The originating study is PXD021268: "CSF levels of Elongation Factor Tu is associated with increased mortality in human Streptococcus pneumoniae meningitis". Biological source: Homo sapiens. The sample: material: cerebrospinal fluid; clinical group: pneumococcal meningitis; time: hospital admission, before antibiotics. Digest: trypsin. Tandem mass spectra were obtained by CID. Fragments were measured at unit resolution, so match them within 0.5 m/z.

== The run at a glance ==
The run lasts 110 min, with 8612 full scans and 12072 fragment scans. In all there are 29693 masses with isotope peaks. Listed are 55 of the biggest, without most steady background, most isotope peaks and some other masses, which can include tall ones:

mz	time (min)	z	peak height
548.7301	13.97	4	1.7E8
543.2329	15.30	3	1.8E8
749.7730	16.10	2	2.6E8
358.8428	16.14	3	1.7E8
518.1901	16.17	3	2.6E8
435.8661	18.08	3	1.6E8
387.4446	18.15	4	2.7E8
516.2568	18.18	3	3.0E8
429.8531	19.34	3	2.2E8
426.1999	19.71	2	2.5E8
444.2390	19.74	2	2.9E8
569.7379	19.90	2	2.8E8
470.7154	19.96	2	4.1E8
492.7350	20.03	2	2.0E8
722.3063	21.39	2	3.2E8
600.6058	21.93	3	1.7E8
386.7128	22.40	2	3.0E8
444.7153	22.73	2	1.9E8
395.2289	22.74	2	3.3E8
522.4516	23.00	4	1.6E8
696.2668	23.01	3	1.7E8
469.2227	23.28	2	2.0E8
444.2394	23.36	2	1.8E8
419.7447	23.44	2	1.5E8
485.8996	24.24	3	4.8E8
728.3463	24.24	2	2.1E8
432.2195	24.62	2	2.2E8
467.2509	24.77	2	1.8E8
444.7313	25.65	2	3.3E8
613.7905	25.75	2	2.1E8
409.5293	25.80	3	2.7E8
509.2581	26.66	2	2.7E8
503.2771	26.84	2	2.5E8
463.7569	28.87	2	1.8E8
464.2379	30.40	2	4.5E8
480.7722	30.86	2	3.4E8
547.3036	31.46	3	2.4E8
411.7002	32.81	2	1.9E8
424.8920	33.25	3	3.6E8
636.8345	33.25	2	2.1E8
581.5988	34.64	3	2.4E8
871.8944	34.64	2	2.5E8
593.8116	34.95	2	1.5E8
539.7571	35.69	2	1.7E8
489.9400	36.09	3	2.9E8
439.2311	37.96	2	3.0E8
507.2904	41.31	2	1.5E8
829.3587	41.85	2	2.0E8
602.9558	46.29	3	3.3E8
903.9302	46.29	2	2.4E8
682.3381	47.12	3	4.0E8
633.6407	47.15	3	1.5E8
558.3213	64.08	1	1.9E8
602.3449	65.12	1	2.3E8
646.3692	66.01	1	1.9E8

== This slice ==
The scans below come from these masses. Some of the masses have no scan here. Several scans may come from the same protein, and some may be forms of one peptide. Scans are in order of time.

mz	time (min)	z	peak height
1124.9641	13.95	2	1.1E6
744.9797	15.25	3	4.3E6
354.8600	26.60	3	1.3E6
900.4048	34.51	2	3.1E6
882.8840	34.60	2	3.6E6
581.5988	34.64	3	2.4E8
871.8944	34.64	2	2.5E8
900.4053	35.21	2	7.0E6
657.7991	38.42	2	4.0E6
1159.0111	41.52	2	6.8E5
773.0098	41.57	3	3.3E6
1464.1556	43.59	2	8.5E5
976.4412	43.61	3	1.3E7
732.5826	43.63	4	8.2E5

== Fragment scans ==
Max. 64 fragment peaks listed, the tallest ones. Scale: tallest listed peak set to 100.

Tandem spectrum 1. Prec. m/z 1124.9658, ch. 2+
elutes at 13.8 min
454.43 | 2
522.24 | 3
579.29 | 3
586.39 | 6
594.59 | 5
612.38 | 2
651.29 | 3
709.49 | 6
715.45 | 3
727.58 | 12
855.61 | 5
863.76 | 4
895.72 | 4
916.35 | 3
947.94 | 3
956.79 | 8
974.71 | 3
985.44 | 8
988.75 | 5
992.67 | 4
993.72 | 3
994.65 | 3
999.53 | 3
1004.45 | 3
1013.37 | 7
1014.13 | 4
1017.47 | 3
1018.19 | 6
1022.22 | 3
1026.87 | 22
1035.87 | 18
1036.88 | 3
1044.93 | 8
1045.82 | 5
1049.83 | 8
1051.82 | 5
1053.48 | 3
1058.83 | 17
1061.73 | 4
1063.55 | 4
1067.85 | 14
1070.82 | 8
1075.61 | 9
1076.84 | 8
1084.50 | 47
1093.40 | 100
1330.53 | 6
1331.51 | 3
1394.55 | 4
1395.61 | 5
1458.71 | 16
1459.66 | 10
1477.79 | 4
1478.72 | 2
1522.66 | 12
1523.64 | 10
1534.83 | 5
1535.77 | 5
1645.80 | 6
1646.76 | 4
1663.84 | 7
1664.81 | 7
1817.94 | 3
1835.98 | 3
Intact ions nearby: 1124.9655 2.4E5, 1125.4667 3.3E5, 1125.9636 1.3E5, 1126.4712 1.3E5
Top hit: M[Oxidation]HEGDEGPGHH[Carbamidomethyl]HKPGLGEGTP
Estimated confidence: 45%
Other candidates: M[Oxidation]HEGDEGPGHHH[Carbamidomethyl]KPGLGEGTP, probability 20%; M[Oxidation]HEGDEGPGH[Carbamidomethyl]HHKPGLGEGTP, probability 10%; none of these, probability 25%
The fragments leave the site open.
Assignments under the best match:
mz,ion
727.58,y8
855.61,y9
992.67,y10
1477.79,y14
1534.83,y15
1663.84,y16
1835.98,y18
586.39,b5
715.45,b6
1063.55,b10
1394.55,b12
1522.66,b13
1067.85,b20++
612.38,y7-H2O
709.49,y8-H2O
1645.80,y16-H2O
1817.94,y18-H2O
1058.83,b20-H2O++
993.72,y10 iso1
1478.72,y14 iso1
1523.64,b13 iso1
1535.77,y15 iso1
1646.76,y16-H2O iso1
1664.81,y16 iso1

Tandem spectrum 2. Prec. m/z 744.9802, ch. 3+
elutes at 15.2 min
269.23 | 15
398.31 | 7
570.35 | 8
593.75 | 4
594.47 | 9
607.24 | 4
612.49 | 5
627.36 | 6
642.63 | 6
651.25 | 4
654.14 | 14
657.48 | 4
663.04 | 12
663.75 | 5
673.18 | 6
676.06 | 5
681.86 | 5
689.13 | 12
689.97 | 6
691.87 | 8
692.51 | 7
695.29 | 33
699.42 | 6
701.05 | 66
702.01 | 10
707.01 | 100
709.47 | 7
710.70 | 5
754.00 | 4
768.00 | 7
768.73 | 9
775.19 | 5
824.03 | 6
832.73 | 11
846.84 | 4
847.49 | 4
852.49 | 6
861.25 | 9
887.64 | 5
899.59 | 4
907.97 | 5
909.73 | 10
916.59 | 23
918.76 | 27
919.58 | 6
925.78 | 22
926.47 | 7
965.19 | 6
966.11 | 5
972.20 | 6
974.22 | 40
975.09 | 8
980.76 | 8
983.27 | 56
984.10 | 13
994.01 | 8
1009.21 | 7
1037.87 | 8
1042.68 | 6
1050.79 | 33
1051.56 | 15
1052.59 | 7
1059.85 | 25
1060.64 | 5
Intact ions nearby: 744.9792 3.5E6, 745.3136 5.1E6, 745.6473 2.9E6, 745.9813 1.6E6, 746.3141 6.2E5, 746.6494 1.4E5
Top hit: MHEGDEGPGHH[Carbamidomethyl]HKPGLGEGTP
Estimated confidence: 30%
Other candidates: MHEGDEGPGHHH[Carbamidomethyl]KPGLGEGTP, probability 25%; MHEGDEGPGH[Carbamidomethyl]HHKPGLGEGTP, probability 10%; none of these, probability 35%
The fragments leave the site open.
Assignments under the best match:
mz,ion
768.00,y15++
832.73,y16++
918.76,y18++
983.27,y19++
269.23,b2
398.31,b3
570.35,b5
699.42,b6
754.00,b13++
887.64,b16++
1059.85,b20++
707.01,b20+++
974.22,y19-H2O++
654.14,b18+++ or y12-NH3++

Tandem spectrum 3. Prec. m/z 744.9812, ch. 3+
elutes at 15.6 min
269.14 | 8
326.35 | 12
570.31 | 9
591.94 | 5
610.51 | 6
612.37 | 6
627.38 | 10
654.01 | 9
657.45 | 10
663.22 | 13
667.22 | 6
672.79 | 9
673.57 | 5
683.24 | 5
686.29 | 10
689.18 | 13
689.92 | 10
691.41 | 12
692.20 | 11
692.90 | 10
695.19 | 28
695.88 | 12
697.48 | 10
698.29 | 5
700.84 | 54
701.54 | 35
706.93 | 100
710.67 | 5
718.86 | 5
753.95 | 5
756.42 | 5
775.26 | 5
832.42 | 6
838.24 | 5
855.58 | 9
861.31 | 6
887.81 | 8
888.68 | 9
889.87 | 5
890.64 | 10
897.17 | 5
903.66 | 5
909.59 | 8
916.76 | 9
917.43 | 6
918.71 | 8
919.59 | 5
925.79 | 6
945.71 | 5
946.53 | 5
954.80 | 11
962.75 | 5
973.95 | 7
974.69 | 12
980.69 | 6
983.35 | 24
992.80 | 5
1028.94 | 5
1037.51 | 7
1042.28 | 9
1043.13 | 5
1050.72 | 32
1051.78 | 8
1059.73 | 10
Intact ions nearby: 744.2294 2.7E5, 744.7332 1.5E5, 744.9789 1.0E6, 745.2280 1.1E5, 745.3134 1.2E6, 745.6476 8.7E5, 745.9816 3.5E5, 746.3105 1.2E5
Top hit: [Carbamidomethyl]-MHEGDEGPGHHHKPGLGEGTP
Estimated confidence: 15%
Other candidates: MHEGDEGPGHH[Carbamidomethyl]HKPGLGEGTP, probability 15%; MHEGDE[Carbamidomethyl]GPGHHHKPGLGEGTP, probability 15%; MHEGDEGPGH[Carbamidomethyl]HHKPGLGEGTP, probability 15%; none of these, probability 40%
The fragments leave the site open.
Assignments under the best match:
mz,ion
855.58,y9
992.80,y10
954.80,y19++
326.35,b2
627.38,b5
756.42,b6
689.92,b12++
753.95,b13++
887.81,b16++
980.69,b18++
1059.73,b20++
706.93,b20+++
1050.72,b20-H2O++

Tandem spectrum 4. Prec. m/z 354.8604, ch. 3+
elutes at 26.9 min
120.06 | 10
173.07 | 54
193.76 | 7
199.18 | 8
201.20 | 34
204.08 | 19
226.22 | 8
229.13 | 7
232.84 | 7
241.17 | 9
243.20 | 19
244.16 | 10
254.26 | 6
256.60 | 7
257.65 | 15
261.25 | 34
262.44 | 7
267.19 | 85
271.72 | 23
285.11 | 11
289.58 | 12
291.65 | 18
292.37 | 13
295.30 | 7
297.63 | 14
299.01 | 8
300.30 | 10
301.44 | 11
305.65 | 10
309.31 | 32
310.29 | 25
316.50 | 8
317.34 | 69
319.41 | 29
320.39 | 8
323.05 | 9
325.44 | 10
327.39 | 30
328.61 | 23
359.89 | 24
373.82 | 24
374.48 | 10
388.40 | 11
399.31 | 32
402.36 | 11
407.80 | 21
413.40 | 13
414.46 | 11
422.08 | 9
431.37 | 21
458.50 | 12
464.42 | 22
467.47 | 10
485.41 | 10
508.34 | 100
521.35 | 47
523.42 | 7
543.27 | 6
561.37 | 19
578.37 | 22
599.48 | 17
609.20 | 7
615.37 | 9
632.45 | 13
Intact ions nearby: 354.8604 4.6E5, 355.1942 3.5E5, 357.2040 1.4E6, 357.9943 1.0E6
Top hit: unknown

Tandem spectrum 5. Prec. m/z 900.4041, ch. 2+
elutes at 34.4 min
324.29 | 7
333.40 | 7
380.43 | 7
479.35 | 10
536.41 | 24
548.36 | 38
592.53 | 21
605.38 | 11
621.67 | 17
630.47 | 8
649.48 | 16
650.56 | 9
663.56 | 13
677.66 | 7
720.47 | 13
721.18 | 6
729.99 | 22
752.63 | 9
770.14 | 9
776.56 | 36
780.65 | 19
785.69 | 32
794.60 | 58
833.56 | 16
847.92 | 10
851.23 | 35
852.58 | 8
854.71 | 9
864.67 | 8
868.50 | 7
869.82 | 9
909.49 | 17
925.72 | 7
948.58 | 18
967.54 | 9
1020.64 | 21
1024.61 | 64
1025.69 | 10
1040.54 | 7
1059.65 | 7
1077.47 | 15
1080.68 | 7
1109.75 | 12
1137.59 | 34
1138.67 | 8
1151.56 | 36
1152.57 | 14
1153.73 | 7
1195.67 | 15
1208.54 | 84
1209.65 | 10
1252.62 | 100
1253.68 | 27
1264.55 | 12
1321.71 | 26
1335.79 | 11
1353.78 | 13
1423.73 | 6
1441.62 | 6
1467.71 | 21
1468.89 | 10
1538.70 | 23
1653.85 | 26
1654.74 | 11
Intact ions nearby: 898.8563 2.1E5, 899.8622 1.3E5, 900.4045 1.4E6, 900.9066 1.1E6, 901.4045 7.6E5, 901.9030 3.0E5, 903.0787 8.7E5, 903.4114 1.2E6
Top hit: VIEHIMED[Carbamidomethyl]LDTNADK
Estimated confidence: 40%
Other candidates: VIEHIMEDLD[Carbamidomethyl]TNADK, probability 15%; VIEH[Carbamidomethyl]IMEDLDTNADK, probability 10%; VIEHIME[Carbamidomethyl]DLDTNADK, probability 5%; none of these, probability 30%
The fragments leave the site open.
Assignments under the best match:
mz,ion
333.40,y3
548.36,y5
663.56,y6
776.56,y7
948.58,y8
1077.47,y9
1208.54,y10
1321.71,y11
729.99,y12++
794.60,y13++
851.23,y14++
479.35,b4
592.53,b5
852.58,b7
1024.61,b8
1137.59,b9
1252.62,b10
1353.78,b11
677.66,b11++
1467.71,b12
1538.70,b13
770.14,b13++
1653.85,b14
1059.65,y9-H2O
1441.62,y12-NH3
721.18,y12-H2O++
785.69,y13-H2O++
324.29,b3-H2O
1335.79,b11-H2O
1025.69,b8 iso1
1138.67,b9 iso1
1209.65,y10 iso1
1253.68,b10 iso1
1468.89,b12 iso1
1654.74,b14 iso1

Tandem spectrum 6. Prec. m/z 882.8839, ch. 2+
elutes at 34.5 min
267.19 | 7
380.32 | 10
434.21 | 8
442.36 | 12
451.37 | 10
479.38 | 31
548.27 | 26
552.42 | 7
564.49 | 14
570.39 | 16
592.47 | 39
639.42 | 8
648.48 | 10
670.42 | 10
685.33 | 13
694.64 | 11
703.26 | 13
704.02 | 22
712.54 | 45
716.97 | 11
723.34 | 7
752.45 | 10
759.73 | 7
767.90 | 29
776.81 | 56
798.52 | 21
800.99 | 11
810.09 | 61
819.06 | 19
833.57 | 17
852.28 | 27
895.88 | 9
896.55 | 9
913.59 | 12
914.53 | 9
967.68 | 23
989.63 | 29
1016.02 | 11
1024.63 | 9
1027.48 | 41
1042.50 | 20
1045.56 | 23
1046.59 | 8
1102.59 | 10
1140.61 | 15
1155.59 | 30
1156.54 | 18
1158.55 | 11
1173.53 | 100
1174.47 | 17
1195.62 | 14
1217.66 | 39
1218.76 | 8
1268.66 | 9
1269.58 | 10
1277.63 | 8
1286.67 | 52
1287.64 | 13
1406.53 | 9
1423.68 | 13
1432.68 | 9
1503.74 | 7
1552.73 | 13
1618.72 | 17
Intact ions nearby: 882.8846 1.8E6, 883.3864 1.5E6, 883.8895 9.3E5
Top hit: unknown

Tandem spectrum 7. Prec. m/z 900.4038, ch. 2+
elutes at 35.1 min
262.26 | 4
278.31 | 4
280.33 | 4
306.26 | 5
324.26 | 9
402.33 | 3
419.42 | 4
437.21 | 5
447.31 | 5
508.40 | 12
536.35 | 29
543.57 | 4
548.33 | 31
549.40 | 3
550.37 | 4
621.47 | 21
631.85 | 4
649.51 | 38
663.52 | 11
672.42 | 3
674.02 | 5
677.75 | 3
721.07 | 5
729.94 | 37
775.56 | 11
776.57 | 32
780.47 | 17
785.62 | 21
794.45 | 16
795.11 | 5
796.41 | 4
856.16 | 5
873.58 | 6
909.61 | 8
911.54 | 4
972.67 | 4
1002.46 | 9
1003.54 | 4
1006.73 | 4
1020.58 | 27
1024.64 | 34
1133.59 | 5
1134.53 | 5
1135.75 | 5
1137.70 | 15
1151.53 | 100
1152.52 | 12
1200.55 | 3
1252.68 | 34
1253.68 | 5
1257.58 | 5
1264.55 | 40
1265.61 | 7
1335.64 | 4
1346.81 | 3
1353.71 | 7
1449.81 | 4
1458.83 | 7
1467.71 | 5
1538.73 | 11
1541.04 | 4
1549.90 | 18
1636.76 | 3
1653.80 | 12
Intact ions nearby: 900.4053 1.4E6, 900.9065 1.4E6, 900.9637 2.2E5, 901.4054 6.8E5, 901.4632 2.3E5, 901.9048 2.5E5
Top hit: VIEH[Carbamidomethyl]IMEDLDTNADK
Estimated confidence: 75%
Other candidates: none of these, probability 25%
Assignments:
mz,ion
262.26,y2
447.31,y4
548.33,y5
663.52,y6
776.57,y7
1020.58,y9
1151.53,y10
1264.55,y11
1458.83,y12
729.94,y12++
794.45,y13++
536.35,b4
649.51,b5
780.47,b6
909.61,b7
1024.64,b8
1137.70,b9
1252.68,b10
1353.71,b11
1467.71,b12
1538.73,b13
1653.80,b14
873.58,y8-H2O
1002.46,y9-H2O
1133.59,y10-H2O
1134.53,y10-NH3
785.62,y13-H2O++
324.26,b3-H2O
1006.73,b8-H2O
1335.64,b11-H2O
1449.81,b12-H2O
1636.76,b14-NH3
508.40,a4
621.47,a5
549.40,y5 iso1
1152.52,y10 iso1
1253.68,b10 iso1
1265.61,y11 iso1

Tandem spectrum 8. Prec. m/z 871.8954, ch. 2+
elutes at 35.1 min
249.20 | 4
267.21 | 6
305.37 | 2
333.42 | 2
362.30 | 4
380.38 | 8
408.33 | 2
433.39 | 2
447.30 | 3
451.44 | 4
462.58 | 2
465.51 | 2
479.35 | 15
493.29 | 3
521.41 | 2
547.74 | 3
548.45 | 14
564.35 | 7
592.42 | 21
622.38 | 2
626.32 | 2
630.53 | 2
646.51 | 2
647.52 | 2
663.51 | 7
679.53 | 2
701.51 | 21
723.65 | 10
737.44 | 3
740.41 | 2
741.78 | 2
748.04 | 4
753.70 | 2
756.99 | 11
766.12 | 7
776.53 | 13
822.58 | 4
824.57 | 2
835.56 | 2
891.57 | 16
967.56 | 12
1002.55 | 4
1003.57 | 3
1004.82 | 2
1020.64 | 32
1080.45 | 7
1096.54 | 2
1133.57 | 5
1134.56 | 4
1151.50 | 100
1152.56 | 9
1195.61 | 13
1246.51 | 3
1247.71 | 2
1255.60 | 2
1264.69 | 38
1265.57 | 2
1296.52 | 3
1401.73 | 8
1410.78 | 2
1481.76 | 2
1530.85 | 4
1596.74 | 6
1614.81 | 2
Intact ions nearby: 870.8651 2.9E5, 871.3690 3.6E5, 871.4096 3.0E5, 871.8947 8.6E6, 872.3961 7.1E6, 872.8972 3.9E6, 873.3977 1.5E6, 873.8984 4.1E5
Top hit: VIEHIMEDLDTNADK
Estimated confidence: 99%
Assignments:
mz,ion
333.42,y3
447.30,y4
548.45,y5
663.51,y6
776.53,y7
891.57,y8
1020.64,y9
1151.50,y10
1264.69,y11
1401.73,y12
701.51,y12++
1530.85,y13
766.12,y13++
822.58,y14++
479.35,b4
592.42,b5
723.65,b6
967.56,b8
1080.45,b9
1195.61,b10
1296.52,b11
1410.78,b12
1481.76,b13
1596.74,b14
646.51,y6-NH3
1002.55,y9-H2O
1133.57,y10-H2O
1246.51,y11-H2O
756.99,y13-H2O++
451.44,a4
564.35,a5
1152.56,y10 iso1
1265.57,y11 iso1

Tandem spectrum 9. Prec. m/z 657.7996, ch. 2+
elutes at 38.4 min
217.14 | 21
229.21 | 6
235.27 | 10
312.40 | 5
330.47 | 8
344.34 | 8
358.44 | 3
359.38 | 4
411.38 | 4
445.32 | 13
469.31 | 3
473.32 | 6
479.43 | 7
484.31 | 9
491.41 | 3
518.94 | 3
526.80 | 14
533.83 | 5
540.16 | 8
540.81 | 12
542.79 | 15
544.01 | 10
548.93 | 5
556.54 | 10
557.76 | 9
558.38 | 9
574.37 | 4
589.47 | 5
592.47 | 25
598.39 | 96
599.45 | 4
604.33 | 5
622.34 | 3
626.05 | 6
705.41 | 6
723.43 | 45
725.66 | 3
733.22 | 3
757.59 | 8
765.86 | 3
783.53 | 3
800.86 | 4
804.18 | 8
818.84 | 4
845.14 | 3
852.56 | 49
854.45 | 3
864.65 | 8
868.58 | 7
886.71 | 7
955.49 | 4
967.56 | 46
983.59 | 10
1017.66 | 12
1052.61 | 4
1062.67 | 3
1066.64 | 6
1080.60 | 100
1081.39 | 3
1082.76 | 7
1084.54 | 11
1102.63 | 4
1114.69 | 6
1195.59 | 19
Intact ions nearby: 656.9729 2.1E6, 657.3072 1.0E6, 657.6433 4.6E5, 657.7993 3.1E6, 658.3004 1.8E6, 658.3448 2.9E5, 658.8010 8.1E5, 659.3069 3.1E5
Compared with scan 8, this peptide measures about 428.19 Da lighter. The peaks in common include scan 8's b4, b8, b9 and b10. Moved by the same mass: scan 8's y6 to 235.27 (y2 here), y10 to 723.43 (y6 here), y13 to 1102.63 (y9 here).
Top hit: VIEHIMEDLDT
Estimated confidence: 99%
Assignments:
mz,ion
235.27,y2
723.43,y6
1102.63,y9
479.43,b4
852.56,b7
967.56,b8
484.31,b8++
1080.60,b9
540.81,b9++
1195.59,b10
598.39,b10++
217.14,y2-H2O
445.32,y4-H2O
955.49,y8-H2O
1084.54,y9-H2O
1062.67,b9-H2O
592.47,b5 or y5

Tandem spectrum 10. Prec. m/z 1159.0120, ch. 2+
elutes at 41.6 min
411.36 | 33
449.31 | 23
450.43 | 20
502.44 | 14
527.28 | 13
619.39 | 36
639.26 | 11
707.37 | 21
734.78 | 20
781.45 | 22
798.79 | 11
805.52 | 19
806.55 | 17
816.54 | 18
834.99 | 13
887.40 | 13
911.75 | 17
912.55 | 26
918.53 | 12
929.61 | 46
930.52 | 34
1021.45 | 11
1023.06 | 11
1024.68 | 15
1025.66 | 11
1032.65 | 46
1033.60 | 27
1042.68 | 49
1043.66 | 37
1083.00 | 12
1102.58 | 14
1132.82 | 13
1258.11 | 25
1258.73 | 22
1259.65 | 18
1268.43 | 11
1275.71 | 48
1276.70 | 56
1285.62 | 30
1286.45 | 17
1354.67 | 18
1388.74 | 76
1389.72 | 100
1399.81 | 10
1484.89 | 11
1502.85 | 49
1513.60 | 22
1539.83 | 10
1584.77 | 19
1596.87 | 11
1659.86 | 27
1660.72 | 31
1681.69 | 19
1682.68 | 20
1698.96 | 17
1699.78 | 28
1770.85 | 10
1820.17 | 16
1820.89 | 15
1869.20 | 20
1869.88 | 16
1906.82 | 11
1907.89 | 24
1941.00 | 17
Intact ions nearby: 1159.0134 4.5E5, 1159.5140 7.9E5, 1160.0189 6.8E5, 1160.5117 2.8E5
Top hit: C[Carbamidomethyl]HLSC[Carbamidomethyl]SALLQDNIADAVAC[Carbamidomethyl]AK
Estimated confidence: 99%
Assignments:
mz,ion
449.31,y4
619.39,y6
805.52,y8
918.53,y9
1032.65,y10
1275.71,y12
1388.74,y13
1659.86,y16
411.36,b3
816.54,b7
929.61,b8
1042.68,b9
1285.62,b11
1399.81,b12
1698.96,b15
1258.73,y12-NH3
1024.68,b9-H2O
1484.89,y14-NH3 or a13
930.52,b8 iso1
1025.66,b9-H2O iso1
1033.60,y10 iso1
1043.66,b9 iso1
1259.65,y12-NH3 iso1
1286.45,b11 iso1
1660.72,y16 iso1

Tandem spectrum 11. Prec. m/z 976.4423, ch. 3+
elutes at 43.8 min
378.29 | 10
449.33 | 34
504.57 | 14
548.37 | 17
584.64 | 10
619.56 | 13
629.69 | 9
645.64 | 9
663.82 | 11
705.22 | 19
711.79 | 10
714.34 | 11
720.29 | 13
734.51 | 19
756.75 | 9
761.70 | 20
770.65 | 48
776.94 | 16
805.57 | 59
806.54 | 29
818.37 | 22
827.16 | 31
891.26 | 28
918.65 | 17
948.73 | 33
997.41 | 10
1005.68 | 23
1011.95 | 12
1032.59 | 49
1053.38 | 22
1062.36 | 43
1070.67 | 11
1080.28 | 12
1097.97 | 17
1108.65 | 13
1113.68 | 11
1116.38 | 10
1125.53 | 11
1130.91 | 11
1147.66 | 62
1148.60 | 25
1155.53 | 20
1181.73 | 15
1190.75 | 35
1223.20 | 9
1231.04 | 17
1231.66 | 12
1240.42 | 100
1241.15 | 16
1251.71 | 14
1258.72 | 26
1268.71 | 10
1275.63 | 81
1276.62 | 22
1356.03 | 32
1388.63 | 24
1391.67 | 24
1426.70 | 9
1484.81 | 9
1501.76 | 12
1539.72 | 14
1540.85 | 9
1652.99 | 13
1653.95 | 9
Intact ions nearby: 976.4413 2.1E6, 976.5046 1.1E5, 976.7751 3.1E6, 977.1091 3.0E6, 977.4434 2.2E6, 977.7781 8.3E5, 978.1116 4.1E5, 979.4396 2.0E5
Against scan 10, this peptide measures about 610.30 Da heavier. Shared peaks include that scan's y4, y6, y8, y9, y10, y12 and y13. Moved by the same mass: scan 10's b7 to 1426.70 (b14 here), b8 to 1539.72 (b15 here), b9 to 1652.99 (b16 here).
Top hit: TPGAVNAC[Carbamidomethyl]HLSC[Carbamidomethyl]SALLQDNIADAVAC[Carbamidomethyl]AK
Estimated confidence: 99%
Assignments:
mz,ion
378.29,y3
449.33,y4
548.37,y5
619.56,y6
734.51,y7
805.57,y8
918.65,y9
1032.59,y10
1147.66,y11
1275.63,y12
1388.63,y13
1501.76,y14
1108.65,b11
1268.71,b12
1426.70,b14
1539.72,b15
770.65,b15++
1652.99,b16
827.16,b16++
891.26,b17++
948.73,b18++
1005.68,b19++
1062.36,b20++
1097.97,b21++
1155.53,b22++
1190.75,b23++
1240.42,b24++
1356.03,b26++
1258.72,y12-NH3
761.70,b15-H2O++
1181.73,b23-H2O++
1251.71,y23++ or b12-NH3
806.54,y8 iso1
1148.60,y11 iso1
1276.62,y12 iso1
1540.85,b15 iso1
1653.95,b16 iso1

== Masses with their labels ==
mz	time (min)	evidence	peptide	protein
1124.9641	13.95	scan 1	M[Oxidation]HEGDEGPGHH[Carbamidomethyl]HKPGLGEGTP (only a guess)	S100A9, if the peptide is right
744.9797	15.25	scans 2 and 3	MHEGDEGPGHH[Carbamidomethyl]HKPGLGEGTP (only a guess)	S100A9, if the peptide is right
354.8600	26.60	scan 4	not assigned	-
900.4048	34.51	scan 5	VIEHIMED[Carbamidomethyl]LDTNADK (only a guess)	S100A9, if the peptide is right
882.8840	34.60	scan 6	not assigned	-
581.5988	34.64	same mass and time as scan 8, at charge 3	VIEHIMEDLDTNADK	S100A9
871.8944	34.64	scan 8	VIEHIMEDLDTNADK	S100A9
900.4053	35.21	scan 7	VIEH[Carbamidomethyl]IMEDLDTNADK (uncertain)	S100A9, if the peptide is right
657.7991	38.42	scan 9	VIEHIMEDLDT	S100A9
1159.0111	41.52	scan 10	C[Carbamidomethyl]HLSC[Carbamidomethyl]SALLQDNIADAVAC[Carbamidomethyl]AK	LYZ
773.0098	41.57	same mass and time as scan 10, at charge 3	C[Carbamidomethyl]HLSC[Carbamidomethyl]SALLQDNIADAVAC[Carbamidomethyl]AK	LYZ
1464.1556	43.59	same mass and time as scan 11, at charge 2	TPGAVNAC[Carbamidomethyl]HLSC[Carbamidomethyl]SALLQDNIADAVAC[Carbamidomethyl]AK	LYZ
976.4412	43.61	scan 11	TPGAVNAC[Carbamidomethyl]HLSC[Carbamidomethyl]SALLQDNIADAVAC[Carbamidomethyl]AK	LYZ
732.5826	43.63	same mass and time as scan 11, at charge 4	TPGAVNAC[Carbamidomethyl]HLSC[Carbamidomethyl]SALLQDNIADAVAC[Carbamidomethyl]AK	LYZ

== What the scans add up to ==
- Scans 8 and 9: 2 peptides of Protein S100-A9 (S100A9, P06702). These scans cover residues 58-72 of its 114 residues. Scans 1, 2, 3, 5 and 7 may belong here too.
- Scans 10 and 11: 2 peptides of Lysozyme C (LYZ, P61626). These scans cover residues 88-115 of its 148 residues.